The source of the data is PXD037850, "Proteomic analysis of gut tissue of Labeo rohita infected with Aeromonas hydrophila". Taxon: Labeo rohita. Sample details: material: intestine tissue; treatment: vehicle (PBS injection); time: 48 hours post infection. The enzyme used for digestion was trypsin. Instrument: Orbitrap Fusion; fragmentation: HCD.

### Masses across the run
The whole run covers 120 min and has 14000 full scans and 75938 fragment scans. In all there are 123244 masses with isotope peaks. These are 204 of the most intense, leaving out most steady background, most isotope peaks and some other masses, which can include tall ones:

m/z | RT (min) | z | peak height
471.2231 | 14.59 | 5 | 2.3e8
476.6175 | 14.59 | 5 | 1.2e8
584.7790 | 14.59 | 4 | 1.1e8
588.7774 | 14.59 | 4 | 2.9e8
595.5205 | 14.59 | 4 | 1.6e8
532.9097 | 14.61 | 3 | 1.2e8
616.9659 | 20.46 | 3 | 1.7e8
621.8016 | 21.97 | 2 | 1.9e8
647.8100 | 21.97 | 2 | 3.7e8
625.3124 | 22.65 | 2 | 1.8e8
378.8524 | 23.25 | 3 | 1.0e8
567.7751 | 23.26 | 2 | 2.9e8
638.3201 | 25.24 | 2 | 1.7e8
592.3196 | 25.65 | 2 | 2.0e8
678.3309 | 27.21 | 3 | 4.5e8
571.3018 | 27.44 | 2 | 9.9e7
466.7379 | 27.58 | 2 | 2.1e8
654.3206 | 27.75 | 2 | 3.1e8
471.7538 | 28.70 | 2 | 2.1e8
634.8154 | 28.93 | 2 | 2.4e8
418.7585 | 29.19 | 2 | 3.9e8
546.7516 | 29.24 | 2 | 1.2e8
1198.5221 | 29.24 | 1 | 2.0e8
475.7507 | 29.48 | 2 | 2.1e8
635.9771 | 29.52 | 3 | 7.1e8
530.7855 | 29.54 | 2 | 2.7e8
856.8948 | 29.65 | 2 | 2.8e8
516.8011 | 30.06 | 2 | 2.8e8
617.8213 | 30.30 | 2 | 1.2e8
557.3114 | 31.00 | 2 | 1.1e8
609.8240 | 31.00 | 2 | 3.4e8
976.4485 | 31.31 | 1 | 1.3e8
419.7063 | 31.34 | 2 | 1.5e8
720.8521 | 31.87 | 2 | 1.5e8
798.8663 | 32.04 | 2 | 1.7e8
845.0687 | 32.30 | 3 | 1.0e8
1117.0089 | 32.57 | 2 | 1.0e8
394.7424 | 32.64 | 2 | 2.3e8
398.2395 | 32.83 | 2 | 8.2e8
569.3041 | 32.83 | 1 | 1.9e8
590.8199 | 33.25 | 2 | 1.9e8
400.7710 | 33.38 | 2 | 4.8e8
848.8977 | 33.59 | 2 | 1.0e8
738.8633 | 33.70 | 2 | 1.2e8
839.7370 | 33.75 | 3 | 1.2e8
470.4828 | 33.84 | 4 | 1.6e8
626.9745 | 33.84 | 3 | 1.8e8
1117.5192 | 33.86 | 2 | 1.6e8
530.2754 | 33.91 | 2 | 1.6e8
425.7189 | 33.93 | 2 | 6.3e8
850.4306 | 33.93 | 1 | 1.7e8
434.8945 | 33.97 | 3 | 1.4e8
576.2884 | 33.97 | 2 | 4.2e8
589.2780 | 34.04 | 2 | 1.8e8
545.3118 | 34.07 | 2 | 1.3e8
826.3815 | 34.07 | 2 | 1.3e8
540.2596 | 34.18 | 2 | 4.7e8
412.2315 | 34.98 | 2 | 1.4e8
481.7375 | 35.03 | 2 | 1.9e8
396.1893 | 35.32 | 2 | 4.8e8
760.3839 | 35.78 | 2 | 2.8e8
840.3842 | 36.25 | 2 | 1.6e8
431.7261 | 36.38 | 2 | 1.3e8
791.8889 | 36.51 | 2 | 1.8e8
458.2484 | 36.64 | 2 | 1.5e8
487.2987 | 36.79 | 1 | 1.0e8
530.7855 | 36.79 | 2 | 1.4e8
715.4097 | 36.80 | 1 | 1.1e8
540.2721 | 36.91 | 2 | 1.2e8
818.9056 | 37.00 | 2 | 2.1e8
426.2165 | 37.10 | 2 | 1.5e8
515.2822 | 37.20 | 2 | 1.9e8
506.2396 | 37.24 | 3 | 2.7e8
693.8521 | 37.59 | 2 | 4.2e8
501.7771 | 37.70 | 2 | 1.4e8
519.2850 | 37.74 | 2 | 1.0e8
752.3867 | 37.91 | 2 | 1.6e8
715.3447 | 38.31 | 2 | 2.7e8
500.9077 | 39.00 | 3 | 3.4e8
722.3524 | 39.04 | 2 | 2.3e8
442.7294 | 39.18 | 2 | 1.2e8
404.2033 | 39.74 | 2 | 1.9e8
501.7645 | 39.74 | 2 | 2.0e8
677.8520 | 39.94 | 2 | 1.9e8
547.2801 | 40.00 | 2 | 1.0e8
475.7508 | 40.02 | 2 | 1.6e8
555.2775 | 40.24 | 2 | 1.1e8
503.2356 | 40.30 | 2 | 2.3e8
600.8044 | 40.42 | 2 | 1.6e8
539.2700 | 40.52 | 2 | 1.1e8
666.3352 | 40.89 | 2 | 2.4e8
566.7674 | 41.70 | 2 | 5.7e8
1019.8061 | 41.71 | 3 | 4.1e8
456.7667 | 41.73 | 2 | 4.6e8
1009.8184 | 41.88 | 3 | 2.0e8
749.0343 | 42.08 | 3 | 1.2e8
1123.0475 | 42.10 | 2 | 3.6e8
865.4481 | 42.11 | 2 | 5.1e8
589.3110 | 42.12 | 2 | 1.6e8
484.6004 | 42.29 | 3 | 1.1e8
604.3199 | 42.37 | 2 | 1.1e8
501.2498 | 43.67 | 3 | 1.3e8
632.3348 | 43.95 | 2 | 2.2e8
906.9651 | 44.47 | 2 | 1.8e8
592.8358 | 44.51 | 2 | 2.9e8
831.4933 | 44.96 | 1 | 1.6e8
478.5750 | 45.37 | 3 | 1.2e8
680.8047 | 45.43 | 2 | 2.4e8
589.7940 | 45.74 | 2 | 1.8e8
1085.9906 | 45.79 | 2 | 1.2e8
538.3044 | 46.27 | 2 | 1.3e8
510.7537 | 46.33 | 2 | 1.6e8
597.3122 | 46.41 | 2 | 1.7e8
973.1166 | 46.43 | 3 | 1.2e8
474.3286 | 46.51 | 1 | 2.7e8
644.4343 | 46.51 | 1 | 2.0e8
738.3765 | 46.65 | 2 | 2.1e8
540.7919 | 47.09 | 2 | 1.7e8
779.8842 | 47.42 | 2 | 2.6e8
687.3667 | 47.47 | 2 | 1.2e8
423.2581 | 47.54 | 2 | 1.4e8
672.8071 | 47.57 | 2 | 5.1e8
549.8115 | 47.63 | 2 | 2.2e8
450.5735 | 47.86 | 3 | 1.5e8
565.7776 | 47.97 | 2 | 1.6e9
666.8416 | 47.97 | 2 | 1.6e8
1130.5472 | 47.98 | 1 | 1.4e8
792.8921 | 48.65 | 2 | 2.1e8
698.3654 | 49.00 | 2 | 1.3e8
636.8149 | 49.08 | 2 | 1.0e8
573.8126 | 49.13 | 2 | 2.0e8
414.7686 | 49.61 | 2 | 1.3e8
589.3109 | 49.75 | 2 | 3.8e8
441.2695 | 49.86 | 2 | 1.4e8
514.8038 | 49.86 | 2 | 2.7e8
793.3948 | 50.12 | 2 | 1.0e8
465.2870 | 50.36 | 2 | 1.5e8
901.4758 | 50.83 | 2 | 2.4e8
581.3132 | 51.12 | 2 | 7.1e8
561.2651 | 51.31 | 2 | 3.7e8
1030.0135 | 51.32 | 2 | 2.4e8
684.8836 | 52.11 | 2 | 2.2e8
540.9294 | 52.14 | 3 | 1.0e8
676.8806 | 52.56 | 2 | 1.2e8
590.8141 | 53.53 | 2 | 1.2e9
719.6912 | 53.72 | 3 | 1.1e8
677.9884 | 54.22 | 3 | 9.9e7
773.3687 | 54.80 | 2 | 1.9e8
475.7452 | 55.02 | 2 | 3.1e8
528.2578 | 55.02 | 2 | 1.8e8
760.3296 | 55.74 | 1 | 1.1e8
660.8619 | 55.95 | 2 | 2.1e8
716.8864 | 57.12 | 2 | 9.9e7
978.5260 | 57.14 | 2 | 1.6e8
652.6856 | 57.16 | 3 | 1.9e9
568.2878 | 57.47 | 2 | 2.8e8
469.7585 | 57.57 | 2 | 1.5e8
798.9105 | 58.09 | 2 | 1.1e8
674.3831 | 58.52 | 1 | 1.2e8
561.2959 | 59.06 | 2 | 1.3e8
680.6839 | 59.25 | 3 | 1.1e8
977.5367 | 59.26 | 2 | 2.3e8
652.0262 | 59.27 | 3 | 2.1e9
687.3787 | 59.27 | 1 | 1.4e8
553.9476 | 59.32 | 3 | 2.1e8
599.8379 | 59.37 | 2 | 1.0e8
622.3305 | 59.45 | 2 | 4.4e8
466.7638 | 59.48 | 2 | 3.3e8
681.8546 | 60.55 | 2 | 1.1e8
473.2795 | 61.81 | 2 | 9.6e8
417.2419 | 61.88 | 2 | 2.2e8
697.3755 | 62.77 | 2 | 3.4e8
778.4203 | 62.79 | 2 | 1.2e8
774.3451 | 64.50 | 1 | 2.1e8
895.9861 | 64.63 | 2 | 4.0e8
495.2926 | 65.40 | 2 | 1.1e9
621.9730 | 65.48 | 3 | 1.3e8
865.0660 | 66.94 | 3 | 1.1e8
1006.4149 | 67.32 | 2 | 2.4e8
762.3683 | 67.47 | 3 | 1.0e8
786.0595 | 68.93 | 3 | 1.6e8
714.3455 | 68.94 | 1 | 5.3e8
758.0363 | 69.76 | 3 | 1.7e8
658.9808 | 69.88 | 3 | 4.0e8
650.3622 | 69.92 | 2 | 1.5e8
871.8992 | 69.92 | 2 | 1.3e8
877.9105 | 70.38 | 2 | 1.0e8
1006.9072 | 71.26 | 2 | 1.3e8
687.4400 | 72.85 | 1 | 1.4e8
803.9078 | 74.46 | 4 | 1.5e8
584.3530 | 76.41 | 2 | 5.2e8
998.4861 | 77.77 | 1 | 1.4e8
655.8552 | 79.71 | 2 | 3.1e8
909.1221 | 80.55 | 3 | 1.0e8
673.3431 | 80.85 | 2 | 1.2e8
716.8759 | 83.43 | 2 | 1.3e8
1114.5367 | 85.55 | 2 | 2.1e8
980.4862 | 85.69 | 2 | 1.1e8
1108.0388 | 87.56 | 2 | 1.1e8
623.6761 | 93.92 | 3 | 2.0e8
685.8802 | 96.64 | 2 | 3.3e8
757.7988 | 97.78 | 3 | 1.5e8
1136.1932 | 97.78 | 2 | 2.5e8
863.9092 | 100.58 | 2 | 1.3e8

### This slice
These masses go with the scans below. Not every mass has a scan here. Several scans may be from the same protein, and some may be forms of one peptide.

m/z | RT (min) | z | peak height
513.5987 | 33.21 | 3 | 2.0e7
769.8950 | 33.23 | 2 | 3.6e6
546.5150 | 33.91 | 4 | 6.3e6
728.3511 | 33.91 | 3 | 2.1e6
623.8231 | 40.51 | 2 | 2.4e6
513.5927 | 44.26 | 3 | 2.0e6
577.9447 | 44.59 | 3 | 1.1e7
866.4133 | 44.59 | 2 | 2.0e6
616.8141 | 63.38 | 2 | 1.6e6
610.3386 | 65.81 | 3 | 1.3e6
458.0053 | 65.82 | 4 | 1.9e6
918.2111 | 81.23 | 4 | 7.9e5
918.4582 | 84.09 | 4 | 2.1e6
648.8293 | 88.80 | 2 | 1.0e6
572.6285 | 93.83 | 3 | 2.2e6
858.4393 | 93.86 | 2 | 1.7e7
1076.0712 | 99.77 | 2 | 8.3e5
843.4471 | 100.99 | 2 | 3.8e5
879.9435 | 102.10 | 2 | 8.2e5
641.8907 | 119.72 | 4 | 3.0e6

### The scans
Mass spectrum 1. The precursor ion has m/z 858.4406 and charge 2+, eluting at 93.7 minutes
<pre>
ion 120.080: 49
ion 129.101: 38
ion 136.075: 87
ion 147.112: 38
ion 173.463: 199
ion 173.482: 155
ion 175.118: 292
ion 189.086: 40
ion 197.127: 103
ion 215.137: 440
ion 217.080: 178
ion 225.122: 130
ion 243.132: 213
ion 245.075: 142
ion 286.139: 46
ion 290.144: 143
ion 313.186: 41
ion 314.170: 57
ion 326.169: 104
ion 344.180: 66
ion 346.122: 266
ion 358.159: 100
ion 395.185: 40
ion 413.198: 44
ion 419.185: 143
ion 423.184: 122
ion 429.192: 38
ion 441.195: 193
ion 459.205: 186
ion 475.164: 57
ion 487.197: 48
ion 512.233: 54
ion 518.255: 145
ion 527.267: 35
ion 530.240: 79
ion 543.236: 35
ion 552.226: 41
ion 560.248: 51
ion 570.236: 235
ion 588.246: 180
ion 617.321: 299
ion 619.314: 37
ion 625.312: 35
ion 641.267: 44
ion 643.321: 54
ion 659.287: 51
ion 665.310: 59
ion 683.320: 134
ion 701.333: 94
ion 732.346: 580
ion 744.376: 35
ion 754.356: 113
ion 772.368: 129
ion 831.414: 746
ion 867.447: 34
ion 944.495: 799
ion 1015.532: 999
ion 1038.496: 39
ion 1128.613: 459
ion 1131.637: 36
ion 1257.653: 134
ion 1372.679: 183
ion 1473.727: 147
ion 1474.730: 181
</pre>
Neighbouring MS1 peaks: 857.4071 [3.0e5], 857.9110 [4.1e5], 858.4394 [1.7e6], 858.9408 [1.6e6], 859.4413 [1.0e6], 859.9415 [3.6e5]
Candidates:
* ELTDELALVDVVEDR: 99%
Peaks accounted for:
mz,ion
175.118,y1
189.086,int. TD-CO
215.137,a2
217.080,int. TD
225.122,b2-H2O
243.132,b2
245.075,int. DE
290.144,y2
314.170,int. ELA
326.169,b3-H2O
344.180,b3
346.122,int. TDE
358.159,int. DEL
419.185,y3
429.192,int. DELA
441.195,b4-H2O
459.205,b4
518.255,y4
560.248,a5
570.236,b5-H2O
588.246,b5
617.321,y5
683.320,b6-H2O
701.333,b6
732.346,y6
744.376,a7
754.356,b7-H2O
772.368,b7
831.414,y7
867.447,b8-H2O
944.495,y8
1015.532,y9
1128.613,y10
1257.653,y11
1372.679,y12
1473.727,y13
1474.730,y13 isotope

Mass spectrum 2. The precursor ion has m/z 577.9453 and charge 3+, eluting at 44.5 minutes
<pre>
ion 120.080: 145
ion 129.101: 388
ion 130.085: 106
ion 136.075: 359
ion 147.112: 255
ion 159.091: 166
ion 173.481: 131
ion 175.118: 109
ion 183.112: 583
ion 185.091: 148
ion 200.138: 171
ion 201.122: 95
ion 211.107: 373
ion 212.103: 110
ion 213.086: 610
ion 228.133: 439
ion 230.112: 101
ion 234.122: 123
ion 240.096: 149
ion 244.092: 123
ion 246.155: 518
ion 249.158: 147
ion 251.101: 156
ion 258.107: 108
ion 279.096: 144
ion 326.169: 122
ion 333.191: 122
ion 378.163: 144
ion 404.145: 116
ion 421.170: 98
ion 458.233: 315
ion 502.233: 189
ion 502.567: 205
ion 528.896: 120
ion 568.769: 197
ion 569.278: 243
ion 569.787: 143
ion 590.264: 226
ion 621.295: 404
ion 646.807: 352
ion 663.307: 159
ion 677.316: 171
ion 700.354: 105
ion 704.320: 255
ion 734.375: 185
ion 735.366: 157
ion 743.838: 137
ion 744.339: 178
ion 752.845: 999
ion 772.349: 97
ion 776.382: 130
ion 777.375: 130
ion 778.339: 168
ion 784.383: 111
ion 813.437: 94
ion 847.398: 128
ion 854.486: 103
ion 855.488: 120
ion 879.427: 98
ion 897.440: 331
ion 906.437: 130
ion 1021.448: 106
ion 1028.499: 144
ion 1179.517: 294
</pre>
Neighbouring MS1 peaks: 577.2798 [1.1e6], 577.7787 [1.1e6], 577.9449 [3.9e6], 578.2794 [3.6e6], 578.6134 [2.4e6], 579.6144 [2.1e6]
Candidates:
* LNPDIGTDKDSENWK: 99%
Peaks accounted for:
mz,ion
129.101,y1-H2O
130.085,y1-NH3
147.112,y1
159.091,W immonium
200.138,a2
211.107,b2-NH3
228.133,b2
326.169,int. PDI
333.191,y2
502.233,y13+++
502.567,y13+++ isotope
590.264,y10++
646.807,y11++
663.307,y5
704.320,y12++
743.838,y13-H2O++
744.339,y13-NH3++
752.845,y13++
778.339,y6
1021.448,y8
1179.517,y10

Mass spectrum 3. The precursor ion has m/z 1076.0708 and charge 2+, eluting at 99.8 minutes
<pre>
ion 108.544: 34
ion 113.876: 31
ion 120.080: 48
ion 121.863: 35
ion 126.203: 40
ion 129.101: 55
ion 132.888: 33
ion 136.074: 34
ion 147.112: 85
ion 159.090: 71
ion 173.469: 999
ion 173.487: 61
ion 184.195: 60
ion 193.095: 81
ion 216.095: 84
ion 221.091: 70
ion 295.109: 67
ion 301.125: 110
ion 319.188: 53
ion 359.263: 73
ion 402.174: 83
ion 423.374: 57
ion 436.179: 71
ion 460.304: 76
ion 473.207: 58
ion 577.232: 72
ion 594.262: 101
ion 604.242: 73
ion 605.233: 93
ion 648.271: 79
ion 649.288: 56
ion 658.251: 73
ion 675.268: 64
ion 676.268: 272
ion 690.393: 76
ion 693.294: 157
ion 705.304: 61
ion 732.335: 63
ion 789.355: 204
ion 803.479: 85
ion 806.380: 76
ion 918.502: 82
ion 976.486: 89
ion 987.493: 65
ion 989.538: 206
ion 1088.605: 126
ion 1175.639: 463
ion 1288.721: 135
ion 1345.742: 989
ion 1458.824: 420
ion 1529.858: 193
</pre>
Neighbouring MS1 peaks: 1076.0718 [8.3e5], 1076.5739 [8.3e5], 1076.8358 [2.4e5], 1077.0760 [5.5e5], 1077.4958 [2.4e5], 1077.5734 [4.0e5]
Candidates:
* GYTNWAIGLSVADLTETLVK: 99%
Peaks accounted for:
mz,ion
129.101,y1-H2O
136.074,Y immonium
147.112,y1
159.090,W immonium
193.095,a2
216.095,int. TN
221.091,b2
301.125,int. NW
359.263,y3
402.174,int. TNW
436.179,b4
460.304,y4
473.207,int. TNWA
604.242,b5-H2O
605.233,b5-NH3
676.268,b6-NH3
690.393,y6
693.294,b6
789.355,b7-NH3
803.479,y7
806.380,b7
918.502,y8
976.486,b9
989.538,y9
1088.605,y10
1175.639,y11
1288.721,y12
1345.742,y13
1458.824,y14
1529.858,y15

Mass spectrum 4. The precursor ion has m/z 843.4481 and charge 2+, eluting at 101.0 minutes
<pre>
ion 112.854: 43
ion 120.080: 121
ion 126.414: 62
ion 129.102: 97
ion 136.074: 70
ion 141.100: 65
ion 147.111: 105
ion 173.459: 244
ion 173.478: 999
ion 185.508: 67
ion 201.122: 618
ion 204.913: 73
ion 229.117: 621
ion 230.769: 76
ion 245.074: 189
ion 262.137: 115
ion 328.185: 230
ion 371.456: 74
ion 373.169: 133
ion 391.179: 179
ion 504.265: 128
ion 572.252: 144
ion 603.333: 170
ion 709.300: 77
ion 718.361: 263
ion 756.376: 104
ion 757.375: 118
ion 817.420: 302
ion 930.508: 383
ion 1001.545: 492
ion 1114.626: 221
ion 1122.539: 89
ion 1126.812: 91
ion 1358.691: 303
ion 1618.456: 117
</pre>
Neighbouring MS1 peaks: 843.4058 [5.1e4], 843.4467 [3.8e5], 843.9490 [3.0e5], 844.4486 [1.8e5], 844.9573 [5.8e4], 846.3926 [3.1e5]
Candidates:
* DLVDELALVDVIEDK: 99%
Peaks accounted for:
mz,ion
129.102,y1-H2O
147.111,y1
201.122,a2
229.117,b2
245.074,int. DE
262.137,y2
328.185,b3
373.169,y3-H2O
391.179,y3
504.265,y4
572.252,b5
603.333,y5
718.361,y6
756.376,b7
817.420,y7
930.508,y8
1001.545,y9
1114.626,y10
1358.691,y12

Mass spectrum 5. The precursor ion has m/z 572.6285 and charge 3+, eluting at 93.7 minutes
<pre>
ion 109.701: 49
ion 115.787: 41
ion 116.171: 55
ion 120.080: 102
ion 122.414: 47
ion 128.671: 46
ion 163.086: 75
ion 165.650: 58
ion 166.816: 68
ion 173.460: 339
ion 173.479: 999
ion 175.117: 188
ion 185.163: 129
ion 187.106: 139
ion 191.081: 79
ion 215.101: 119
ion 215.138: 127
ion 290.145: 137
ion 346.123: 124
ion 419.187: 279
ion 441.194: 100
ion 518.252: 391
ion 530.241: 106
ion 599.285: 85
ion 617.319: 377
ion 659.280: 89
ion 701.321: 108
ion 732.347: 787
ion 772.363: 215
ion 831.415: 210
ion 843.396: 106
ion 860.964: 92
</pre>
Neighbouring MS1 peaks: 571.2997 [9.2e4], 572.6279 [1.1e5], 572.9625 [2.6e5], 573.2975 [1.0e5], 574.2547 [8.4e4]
The same neutral mass as scan 1, in a different charge state and at about the same time. The peaks in common include that scan's b7, y1, y2, y3, y4, y5, y6 and y7.
Candidates:
* ELTDELALVDVVEDR: 99%
Peaks accounted for:
mz,ion
175.117,y1
187.106,int. VD-CO
215.101,int. VD
215.138,a2
290.145,y2
346.123,int. TDE
419.187,y3
441.194,b4-H2O
518.252,y4
617.319,y5
701.321,b6
732.347,y6
772.363,b7
831.415,y7

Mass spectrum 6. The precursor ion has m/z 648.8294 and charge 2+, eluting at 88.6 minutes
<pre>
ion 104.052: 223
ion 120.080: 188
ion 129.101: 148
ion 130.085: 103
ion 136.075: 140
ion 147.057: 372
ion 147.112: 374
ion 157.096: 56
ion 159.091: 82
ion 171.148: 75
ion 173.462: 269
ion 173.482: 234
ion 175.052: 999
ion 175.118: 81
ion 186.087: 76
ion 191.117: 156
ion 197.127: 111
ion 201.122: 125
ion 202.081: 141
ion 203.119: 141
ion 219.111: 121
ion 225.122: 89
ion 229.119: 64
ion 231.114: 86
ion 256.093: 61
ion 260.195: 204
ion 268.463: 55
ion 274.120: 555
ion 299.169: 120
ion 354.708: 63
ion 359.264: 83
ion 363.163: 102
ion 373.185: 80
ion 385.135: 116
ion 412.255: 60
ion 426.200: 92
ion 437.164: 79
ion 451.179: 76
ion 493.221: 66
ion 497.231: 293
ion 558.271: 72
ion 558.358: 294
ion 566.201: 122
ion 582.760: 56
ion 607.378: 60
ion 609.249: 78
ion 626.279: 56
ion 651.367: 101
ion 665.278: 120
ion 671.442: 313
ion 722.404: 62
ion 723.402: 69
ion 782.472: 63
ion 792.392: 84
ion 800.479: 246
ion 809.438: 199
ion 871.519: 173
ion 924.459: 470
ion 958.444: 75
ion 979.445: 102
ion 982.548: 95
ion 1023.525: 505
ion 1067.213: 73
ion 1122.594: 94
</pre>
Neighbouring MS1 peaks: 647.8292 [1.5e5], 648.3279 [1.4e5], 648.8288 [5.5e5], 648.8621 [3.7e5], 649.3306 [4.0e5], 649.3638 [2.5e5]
Candidates:
* (+43.01)-MVVDSAYEVIK: 85%
Peaks accounted for:
mz,ion
104.052,M immonium
129.101,y1-H2O
130.085,y1-NH3
136.075,Y immonium
147.057,a1
147.112,y1
175.052,b1
260.195,y2
274.120,b2
359.264,y3
373.185,b3
437.164,int. DSAY
451.179,int. SAYE
651.367,y5
722.404,y6
809.438,y7
924.459,y8
1023.525,y9
1122.594,y10

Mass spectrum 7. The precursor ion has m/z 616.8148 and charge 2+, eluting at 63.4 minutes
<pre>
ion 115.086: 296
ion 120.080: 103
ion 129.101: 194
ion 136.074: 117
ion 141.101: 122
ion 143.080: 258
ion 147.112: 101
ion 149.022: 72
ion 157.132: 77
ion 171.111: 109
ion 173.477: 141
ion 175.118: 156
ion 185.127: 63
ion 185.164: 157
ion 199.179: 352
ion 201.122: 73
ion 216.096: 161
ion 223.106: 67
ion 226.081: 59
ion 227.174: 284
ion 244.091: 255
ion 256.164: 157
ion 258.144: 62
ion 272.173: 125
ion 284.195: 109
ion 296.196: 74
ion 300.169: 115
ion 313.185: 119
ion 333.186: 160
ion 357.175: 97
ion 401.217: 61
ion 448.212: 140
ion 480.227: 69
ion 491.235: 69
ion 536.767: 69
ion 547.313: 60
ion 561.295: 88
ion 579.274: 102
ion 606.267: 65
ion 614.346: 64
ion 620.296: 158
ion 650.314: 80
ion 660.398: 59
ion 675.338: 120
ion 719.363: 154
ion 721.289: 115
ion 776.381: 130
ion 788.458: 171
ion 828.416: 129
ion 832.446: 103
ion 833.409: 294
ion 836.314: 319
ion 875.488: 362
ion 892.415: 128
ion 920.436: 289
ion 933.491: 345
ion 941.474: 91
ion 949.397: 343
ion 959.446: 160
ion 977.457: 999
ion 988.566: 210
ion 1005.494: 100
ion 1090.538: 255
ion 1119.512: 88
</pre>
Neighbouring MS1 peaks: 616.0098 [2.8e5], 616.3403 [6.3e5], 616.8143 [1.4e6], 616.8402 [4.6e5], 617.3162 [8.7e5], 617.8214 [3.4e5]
Candidates:
* (+43.01)-VIGSGTNLDSAR: 80%
Peaks accounted for:
mz,ion
115.086,a1
143.080,b1
175.118,y1
256.164,b2
258.144,int. IGS
313.185,b3
333.186,y3
448.212,y4
480.227,y10-H2O++
536.767,y11-H2O++
561.295,y5
675.338,y6
776.381,y7
833.409,y8
920.436,y9
959.446,y10-H2O
977.457,y10
1090.538,y11

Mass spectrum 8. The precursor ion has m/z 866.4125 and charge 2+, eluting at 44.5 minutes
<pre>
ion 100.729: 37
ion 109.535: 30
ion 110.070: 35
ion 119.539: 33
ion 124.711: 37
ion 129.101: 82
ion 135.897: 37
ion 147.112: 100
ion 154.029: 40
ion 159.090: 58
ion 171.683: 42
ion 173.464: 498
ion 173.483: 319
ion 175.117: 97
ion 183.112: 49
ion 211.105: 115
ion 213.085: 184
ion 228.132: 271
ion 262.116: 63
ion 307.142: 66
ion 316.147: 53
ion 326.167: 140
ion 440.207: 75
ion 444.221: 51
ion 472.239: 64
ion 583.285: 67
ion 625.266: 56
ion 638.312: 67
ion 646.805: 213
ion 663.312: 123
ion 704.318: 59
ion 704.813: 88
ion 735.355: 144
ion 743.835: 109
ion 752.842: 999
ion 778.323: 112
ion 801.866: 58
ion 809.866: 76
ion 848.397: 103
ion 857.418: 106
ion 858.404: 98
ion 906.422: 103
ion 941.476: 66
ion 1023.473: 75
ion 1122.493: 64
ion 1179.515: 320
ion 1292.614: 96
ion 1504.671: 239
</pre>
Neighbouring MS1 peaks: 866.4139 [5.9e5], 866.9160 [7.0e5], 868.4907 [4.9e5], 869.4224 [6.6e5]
Same neutral mass as scan 2, at another charge and at about the same time. The peaks in common include that scan's b2, y1, y5, y6, y10, y11++, y12++ and y13++.
Candidates:
* LNPDIGTDKDSENWK: 99%
Peaks accounted for:
mz,ion
129.101,y1-H2O
147.112,y1
159.090,W immonium
211.105,b2-NH3
213.085,int. PD
228.132,b2
326.167,int. PDI
440.207,b4
646.805,y11++
663.312,y5
704.318,y12++
743.835,y13-H2O++
752.842,y13++
778.323,y6
809.866,y14++
906.422,y7
1122.493,y9
1179.515,y10
1292.614,y11
1504.671,y13

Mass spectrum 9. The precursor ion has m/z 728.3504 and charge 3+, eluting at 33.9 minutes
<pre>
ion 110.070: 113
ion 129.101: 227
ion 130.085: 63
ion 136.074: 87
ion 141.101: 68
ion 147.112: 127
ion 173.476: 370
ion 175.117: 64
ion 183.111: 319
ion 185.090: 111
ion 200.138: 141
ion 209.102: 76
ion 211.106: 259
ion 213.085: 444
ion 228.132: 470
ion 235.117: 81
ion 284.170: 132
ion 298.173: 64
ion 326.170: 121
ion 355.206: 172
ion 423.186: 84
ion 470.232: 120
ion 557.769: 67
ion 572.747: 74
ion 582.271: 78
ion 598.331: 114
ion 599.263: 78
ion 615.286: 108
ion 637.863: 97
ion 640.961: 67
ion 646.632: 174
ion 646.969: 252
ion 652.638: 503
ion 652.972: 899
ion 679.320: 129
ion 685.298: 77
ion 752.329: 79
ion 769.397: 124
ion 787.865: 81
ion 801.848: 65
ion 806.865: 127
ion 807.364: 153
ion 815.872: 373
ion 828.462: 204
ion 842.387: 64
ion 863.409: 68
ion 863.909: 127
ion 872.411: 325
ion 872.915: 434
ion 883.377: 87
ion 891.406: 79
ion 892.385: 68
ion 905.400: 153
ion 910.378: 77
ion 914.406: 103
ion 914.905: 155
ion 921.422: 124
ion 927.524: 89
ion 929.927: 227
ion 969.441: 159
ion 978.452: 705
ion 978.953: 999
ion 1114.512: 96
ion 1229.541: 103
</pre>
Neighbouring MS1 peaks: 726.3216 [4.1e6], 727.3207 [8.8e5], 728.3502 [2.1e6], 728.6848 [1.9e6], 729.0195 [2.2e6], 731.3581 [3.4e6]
Relative to scan 2, this peptide measures about 451.22 Da heavier. Shared peaks include that scan's b2 and y1. Moved by the same mass, divided by the ion's charge: that scan's y5 to 1114.512 (y9 here), y6 to 1229.541 (y10 here), y10++ to 815.872 (y14++ here), y11++ to 872.411 (y15++ here), y12++ to 929.927 (y16++ here).
Candidates:
* LNPDIGTDKDSENWKDAHK: 99%
Peaks accounted for:
mz,ion
110.070,H immonium
129.101,y1-H2O
130.085,y1-NH3
147.112,y1
185.090,int. PD-CO
200.138,a2
209.102,int. AH
211.106,b2-NH3
213.085,int. PD
228.132,b2
284.170,y2
326.170,int. PDI
355.206,y3
423.186,b4-NH3
470.232,y4
557.769,y9++
598.331,y5
599.263,int. PDIGTD
652.638,y17+++
652.972,y17+++ isotope
679.320,y11++
806.865,y14-H2O++
807.364,y14-NH3++
815.872,y14++
863.409,y15-H2O++
863.909,y15-NH3++
872.411,y15++
872.915,y15++ isotope
914.905,b16++
921.422,y16-NH3++
929.927,y16++
969.441,y17-H2O++
978.452,y17++
978.953,y17++ isotope
1114.512,y9
1229.541,y10

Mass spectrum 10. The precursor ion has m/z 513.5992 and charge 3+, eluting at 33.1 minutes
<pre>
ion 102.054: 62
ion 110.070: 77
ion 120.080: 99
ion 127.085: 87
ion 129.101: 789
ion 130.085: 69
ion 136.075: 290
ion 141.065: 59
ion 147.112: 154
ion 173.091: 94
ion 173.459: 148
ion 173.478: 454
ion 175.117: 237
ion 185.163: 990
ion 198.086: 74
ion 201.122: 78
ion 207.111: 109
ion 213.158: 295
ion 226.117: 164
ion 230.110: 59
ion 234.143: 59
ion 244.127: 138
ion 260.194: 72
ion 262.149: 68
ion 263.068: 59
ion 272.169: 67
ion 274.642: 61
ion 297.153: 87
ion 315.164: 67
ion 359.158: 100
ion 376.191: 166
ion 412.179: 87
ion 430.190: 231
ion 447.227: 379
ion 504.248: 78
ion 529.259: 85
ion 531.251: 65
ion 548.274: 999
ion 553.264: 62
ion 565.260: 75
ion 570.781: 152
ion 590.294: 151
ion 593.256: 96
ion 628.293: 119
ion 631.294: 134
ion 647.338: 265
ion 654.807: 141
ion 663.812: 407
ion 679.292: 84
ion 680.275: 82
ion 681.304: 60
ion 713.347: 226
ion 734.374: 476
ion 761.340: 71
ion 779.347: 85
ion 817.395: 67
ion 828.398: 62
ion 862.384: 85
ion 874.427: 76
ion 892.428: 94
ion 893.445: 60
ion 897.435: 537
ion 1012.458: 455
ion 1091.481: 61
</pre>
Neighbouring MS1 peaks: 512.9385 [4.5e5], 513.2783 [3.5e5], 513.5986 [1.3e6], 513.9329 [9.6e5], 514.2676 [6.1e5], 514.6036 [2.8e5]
Candidates:
* IVADKDYSVTANSR: 99%
Peaks accounted for:
mz,ion
136.075,Y immonium
173.091,int. TA
175.117,y1
185.163,a2
201.122,int. VT
213.158,b2
244.127,int. DK
262.149,y2
274.642,y5++
315.164,int. ADK
376.191,y3
430.190,int. ADKD
447.227,y4
531.251,y5-NH3
548.274,y5
570.781,y10++
628.293,y11++
647.338,y6
654.807,y12-H2O++
663.812,y12++
713.347,y13++
734.374,y7
874.427,b8-H2O
892.428,b8
897.435,y8
1012.458,y9

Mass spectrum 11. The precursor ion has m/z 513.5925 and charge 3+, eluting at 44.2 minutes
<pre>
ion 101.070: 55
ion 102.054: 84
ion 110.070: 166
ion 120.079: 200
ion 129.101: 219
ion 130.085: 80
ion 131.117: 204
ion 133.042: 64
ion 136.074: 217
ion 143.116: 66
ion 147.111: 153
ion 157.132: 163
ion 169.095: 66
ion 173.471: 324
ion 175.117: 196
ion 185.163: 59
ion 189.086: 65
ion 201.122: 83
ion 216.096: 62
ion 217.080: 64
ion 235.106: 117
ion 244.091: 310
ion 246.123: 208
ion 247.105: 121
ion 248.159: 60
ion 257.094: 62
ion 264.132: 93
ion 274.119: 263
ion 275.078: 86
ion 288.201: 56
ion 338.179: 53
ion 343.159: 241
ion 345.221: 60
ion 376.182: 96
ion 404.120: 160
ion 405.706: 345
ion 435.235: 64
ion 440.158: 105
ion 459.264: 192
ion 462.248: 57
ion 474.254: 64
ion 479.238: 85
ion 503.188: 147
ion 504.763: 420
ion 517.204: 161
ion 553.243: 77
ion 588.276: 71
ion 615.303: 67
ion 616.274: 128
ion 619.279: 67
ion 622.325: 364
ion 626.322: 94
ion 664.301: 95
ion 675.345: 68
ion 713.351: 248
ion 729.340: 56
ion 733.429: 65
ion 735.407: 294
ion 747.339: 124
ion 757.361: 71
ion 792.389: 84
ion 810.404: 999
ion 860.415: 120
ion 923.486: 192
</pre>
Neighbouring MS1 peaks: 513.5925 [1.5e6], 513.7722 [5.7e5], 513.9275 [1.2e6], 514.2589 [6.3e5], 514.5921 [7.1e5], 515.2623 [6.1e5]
Candidates:
* LC(+57.02)NEVLPSIHNDK: 99%
Peaks accounted for:
mz,ion
102.054,E immonium
110.070,H immonium
129.101,y1-H2O
130.085,y1-NH3
133.042,C(cam) immonium
147.111,y1
246.123,a2
274.119,b2
338.179,int. SIH
343.159,int. NEV
376.182,y3
404.120,int. C(+57.02)NE
405.706,y7++
435.235,int. PSIH
462.248,y8++
503.188,int. C(+57.02)NEV
517.204,b4
588.276,a5
616.274,b5
626.322,y5
664.301,int. PSIHND
713.351,y6
792.389,y7-H2O
810.404,y7
923.486,y8
Probable second peptide in the scan: QYLYNVAR (2+, m/z 513.77): y1 175.117, y3 345.221, y4 459.264, y5 622.325, y6 735.407

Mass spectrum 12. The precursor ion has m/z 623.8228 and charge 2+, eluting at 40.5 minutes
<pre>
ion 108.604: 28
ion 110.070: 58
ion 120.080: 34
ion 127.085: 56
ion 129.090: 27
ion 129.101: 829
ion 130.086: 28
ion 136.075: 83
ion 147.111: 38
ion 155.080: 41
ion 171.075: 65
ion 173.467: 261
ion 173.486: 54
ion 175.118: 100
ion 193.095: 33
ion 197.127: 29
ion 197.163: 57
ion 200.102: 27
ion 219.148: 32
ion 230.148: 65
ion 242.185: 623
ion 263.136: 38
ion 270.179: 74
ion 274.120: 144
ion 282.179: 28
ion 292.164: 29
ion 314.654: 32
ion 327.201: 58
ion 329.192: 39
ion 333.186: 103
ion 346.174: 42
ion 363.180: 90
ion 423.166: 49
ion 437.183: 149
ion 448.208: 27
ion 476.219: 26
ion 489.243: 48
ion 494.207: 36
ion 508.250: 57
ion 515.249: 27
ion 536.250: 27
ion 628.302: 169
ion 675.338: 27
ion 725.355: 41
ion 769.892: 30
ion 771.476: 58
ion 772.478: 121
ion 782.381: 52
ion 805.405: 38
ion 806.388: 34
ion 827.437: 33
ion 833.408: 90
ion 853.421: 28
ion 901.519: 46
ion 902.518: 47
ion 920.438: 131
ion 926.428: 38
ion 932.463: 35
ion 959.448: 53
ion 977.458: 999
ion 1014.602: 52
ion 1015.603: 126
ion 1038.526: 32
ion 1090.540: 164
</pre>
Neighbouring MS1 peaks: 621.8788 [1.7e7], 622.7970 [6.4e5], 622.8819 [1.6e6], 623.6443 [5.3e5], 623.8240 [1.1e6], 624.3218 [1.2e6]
Candidates:
* (+57.02)-VIGSGTNLDSAR: 85%
Peaks accounted for:
mz,ion
129.101,a1
175.118,y1
242.185,a2
270.179,b2
327.201,b3
333.186,y3
448.208,y4
675.338,y6
833.408,y8
920.438,y9
959.448,y10-H2O
977.458,y10
1090.540,y11

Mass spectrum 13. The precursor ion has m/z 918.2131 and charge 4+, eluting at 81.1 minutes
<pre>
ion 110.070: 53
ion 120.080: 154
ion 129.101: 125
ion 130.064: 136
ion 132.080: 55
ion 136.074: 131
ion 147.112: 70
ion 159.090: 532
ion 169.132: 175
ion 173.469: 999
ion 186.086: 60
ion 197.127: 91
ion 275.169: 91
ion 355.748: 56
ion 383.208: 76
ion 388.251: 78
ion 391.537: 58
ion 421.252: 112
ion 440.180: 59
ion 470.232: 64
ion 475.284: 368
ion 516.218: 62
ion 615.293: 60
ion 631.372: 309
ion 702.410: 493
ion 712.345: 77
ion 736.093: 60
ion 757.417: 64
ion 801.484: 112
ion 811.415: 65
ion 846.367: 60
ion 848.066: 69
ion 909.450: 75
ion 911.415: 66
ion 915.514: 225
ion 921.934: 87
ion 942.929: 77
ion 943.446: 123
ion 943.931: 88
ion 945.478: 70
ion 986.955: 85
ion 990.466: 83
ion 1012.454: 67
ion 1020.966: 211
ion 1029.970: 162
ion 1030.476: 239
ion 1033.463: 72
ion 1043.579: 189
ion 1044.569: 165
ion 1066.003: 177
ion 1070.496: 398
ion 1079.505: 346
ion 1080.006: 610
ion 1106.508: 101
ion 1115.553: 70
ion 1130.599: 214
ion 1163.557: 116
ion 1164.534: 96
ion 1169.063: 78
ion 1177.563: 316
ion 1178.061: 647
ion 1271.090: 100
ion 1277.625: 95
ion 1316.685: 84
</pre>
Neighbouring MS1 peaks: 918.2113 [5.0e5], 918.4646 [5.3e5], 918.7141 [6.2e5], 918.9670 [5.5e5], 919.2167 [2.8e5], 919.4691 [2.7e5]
Candidates:
* LGIHSSSFNGYILGEHGDSSVPVWSGANVAGVSLQK: 90%
Peaks accounted for:
mz,ion
110.070,H immonium
120.080,F immonium
129.101,y1-H2O
136.074,Y immonium
147.112,y1
159.090,W immonium
169.132,int. VP-CO
186.086,int. AN
197.127,int. VP
275.169,y2
383.208,int. PVW
388.251,y3
421.252,b4
470.232,int. PVWS
475.284,y4
631.372,y6
702.410,y7
801.484,y8
915.514,y9
942.929,b18++
943.446,b9
1020.966,b20-H2O++
1029.970,b20++
1030.476,b20++ isotope
1043.579,y11
1070.496,b21-H2O++
1079.505,b21++
1080.006,b21++ isotope
1130.599,y12
1169.063,b23-NH3++
1177.563,b23++
1178.061,b23++ isotope
1316.685,y13

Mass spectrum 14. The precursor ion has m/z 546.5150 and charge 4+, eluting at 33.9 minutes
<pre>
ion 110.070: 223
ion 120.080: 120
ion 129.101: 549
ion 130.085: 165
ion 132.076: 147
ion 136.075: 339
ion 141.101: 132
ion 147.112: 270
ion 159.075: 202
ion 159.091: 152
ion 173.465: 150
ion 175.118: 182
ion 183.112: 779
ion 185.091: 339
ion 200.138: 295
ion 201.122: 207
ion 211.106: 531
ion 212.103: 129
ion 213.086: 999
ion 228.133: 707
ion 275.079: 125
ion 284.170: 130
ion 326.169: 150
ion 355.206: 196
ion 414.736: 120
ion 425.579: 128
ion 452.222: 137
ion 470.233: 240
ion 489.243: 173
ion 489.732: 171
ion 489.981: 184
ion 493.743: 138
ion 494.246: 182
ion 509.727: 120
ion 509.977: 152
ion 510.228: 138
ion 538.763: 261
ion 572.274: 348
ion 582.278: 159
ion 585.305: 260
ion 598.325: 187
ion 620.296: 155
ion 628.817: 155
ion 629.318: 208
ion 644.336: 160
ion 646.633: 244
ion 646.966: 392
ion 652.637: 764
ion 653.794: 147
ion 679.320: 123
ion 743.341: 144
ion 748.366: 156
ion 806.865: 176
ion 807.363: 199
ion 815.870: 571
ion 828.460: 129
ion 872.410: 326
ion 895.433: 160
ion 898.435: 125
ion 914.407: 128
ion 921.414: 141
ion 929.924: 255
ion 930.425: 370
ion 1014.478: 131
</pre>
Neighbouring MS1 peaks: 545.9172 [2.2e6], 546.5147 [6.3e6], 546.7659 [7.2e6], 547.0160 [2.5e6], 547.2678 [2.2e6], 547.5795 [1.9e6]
The same neutral mass as scan 9, in a different charge state and at about the same time. The peaks in common include scan 9's y3, y4, y5, y11++, y14++, y15++, y16++ and y17+++.
Candidates:
* LNPDIGTDKDSENWKDAHK: 99%
Peaks accounted for:
mz,ion
110.070,H immonium
129.101,y1-H2O
130.085,y1-NH3
147.112,y1
159.091,W immonium
200.138,a2
211.106,b2-NH3
228.133,b2
284.170,y2
326.169,int. PDI
355.206,y3
452.222,y4-H2O
470.233,y4
489.732,y17++++
489.981,y17++++ isotope
598.325,y5
652.637,y17+++
679.320,y11++
806.865,y14-H2O++
807.363,y14-NH3++
815.870,y14++
872.410,y15++
921.414,y16-NH3++
929.924,y16++
930.425,y16++ isotope

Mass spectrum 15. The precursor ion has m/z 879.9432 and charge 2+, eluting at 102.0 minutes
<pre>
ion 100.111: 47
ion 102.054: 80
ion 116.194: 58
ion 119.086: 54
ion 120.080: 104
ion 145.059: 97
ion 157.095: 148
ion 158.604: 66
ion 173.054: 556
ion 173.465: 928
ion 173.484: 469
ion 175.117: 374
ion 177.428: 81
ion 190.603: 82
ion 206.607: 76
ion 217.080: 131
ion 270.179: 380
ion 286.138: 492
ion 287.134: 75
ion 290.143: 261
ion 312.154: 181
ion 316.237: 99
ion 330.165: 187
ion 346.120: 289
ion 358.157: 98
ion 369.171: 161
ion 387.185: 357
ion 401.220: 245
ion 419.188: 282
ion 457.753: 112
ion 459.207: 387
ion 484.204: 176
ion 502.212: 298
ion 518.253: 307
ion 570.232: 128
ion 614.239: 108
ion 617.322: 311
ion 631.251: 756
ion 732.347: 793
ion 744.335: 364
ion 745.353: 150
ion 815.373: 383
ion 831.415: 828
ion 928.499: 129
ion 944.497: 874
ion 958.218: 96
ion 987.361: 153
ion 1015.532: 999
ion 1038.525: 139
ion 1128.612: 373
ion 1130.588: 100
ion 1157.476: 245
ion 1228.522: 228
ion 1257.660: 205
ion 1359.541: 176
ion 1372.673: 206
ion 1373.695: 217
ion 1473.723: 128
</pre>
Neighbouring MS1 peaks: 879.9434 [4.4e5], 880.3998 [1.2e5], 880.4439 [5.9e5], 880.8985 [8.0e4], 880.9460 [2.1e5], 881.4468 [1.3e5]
Relative to scan 1, the neutral mass is about 43.01 Da heavier. The peaks in common include scan 1's y6, y7, y8, y9, y10, y11, y12 and y13. Shifted by that mass: scan 1's b2 to 286.138, b3 to 387.185, b4 to 502.212, b5 to 631.251, b6 to 744.335.
Candidates:
* (+43.01)-ELTDELALVDVVEDR: 90%
Peaks accounted for:
mz,ion
102.054,E immonium
145.059,a1
173.054,b1
175.117,y1
217.080,int. TD
286.138,b2
290.143,y2
312.154,int. LTD-H2O
330.165,int. LTD
346.120,int. TDE
358.157,int. DEL
369.171,b3-H2O
387.185,b3
419.188,y3
459.207,int. LTDE
484.204,b4-H2O
502.212,b4
518.253,y4
617.322,y5
631.251,b5
732.347,y6
744.335,b6
815.373,b7
831.415,y7
944.497,y8
1015.532,y9
1128.612,y10
1257.660,y11
1372.673,y12
1473.723,y13

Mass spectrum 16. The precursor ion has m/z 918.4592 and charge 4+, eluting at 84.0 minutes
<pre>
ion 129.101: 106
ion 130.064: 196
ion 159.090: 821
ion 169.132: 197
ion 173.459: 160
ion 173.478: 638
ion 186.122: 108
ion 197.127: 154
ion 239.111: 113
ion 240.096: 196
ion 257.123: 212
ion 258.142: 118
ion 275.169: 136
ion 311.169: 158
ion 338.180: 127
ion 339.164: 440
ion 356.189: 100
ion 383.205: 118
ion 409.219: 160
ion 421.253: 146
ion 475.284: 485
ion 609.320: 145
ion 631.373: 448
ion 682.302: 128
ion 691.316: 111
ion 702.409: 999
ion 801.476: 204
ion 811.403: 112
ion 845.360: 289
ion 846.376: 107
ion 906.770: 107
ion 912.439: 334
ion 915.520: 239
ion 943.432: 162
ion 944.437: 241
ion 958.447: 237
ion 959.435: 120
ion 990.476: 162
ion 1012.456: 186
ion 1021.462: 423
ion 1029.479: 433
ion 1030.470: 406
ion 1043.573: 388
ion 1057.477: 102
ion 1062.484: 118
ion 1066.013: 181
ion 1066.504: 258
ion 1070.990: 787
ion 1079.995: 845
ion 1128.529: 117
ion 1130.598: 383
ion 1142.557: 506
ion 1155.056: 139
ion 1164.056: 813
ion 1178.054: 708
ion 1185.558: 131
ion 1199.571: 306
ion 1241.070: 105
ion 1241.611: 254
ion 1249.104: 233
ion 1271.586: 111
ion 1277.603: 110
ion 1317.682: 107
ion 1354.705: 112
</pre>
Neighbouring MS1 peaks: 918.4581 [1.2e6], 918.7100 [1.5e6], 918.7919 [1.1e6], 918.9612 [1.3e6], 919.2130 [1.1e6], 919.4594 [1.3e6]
Compared with scan 13, this peptide measures about 0.98 Da heavier. Recurring here: scan 13's y2, y4, y6, y7, y8, y9, y11 and y12. Shifted by that mass, divided by the ion's charge: that scan's b9 to 944.437, b18++ to 943.432, b20++ to 1030.470, b21++ to 1079.995, b23++ to 1178.054.
Candidates:
* LGIHSSSFN(+0.98)GYILGEHGDSSVPVWSGANVAGVSLQK: 85%
Peaks accounted for:
mz,ion
129.101,y1-H2O
159.090,W immonium
169.132,int. VP-CO
197.127,int. VP
258.142,y2-NH3
275.169,y2
338.180,int. IHS
356.189,int. ANVA
383.205,int. PVW
421.253,b4
475.284,y4
631.373,y6
702.409,y7
801.476,y8
811.403,b8-H2O
915.520,y9
943.432,b18++
944.437,b9
990.476,b29+++
1021.462,b20-H2O++
1030.470,b20++
1043.573,y11
1070.990,b21-H2O++
1079.995,b21++
1128.529,b22++
1130.598,y12
1178.054,b23++
1277.603,b12

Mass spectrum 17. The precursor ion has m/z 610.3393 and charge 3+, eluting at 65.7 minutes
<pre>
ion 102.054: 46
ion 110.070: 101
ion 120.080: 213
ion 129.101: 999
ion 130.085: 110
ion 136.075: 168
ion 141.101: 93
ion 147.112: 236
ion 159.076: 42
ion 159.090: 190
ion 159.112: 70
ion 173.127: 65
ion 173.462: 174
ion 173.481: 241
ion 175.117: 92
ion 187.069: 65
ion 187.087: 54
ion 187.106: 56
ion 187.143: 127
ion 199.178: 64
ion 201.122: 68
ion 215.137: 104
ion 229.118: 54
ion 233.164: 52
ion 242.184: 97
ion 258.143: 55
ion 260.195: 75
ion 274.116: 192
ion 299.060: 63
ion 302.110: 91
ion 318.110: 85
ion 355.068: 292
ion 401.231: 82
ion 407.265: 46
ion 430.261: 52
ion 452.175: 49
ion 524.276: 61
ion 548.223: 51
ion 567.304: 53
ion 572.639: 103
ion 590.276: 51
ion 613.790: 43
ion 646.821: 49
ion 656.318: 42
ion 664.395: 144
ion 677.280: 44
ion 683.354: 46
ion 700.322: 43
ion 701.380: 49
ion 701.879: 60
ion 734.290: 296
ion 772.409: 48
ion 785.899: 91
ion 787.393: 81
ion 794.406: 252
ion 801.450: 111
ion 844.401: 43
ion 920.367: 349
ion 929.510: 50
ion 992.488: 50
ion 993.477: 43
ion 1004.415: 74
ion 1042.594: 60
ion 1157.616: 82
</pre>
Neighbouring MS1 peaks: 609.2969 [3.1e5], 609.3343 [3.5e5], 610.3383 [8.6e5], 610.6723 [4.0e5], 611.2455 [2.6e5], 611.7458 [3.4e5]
Candidates:
* LKGEMLDLQHGSLFLK: 99%
Peaks accounted for:
mz,ion
102.054,E immonium
110.070,H immonium
120.080,F immonium
129.101,y1-H2O
130.085,y1-NH3
141.101,b3-H2O++
147.112,y1
242.184,b2
258.143,int. GSL
260.195,y2
318.110,int. GEM
401.231,y7++
407.265,y3
572.639,y15+++
664.395,y6
701.380,y12++
701.879,y12++ isotope
785.899,y14-NH3++
787.393,b7
794.406,y14++
801.450,y7
929.510,y8
1042.594,y9
1157.616,y10

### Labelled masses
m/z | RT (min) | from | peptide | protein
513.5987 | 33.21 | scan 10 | IVADKDYSVTANSR | L-lactate dehydrogenase (A0A498MKB6)
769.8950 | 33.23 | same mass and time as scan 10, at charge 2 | IVADKDYSVTANSR | L-lactate dehydrogenase (A0A498MKB6)
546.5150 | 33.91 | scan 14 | LNPDIGTDKDSENWKDAHK | L-lactate dehydrogenase (A0A498MKB6)
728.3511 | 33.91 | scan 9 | LNPDIGTDKDSENWKDAHK | L-lactate dehydrogenase (A0A498MKB6)
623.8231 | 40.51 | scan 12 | (+57.02)-VIGSGTNLDSAR | L-lactate dehydrogenase (A0A498MKB6)
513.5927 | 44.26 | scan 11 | LC(+57.02)NEVLPSIHNDK | Nap-like protein (A0A498LR17)
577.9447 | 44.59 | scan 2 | LNPDIGTDKDSENWK | L-lactate dehydrogenase (A0A498MKB6)
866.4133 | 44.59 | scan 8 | LNPDIGTDKDSENWK | L-lactate dehydrogenase (A0A498MKB6)
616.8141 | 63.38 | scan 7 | (+43.01)-VIGSGTNLDSAR (uncertain) | L-lactate dehydrogenase (A0A498MKB6), if the peptide is right
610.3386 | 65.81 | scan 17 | LKGEMLDLQHGSLFLK | L-lactate dehydrogenase (A0A498MKB6)
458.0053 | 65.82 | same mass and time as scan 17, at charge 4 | LKGEMLDLQHGSLFLK | L-lactate dehydrogenase (A0A498MKB6)
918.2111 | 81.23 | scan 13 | LGIHSSSFNGYILGEHGDSSVPVWSGANVAGVSLQK | L-lactate dehydrogenase (A0A498MKB6)
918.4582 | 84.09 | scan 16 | LGIHSSSFN(+0.98)GYILGEHGDSSVPVWSGANVAGVSLQK | L-lactate dehydrogenase (A0A498MKB6)
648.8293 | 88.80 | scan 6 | (+43.01)-MVVDSAYEVIK | L-lactate dehydrogenase (A0A498MKB6)
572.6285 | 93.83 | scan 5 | ELTDELALVDVVEDR | L-lactate dehydrogenase (A0A498MKB6)
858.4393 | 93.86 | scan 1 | ELTDELALVDVVEDR | L-lactate dehydrogenase (A0A498MKB6)
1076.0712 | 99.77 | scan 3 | GYTNWAIGLSVADLTETLVK | L-lactate dehydrogenase (A0A498MKB6)
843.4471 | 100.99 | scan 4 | DLVDELALVDVIEDK | a variant or close relative of L-lactate dehydrogenase (A0A498MKB6)
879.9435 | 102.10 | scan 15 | (+43.01)-ELTDELALVDVVEDR | L-lactate dehydrogenase (A0A498MKB6)
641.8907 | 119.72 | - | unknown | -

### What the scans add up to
- Scans 1, 2, 3, 4, 5, 6, 8, 9, 10, 12, 13, 14, 15, 16 and 17: 10 peptides of L-lactate dehydrogenase (ROHU_026592, A0A498MKB6) or of its close relatives. Scan 7 may belong here too.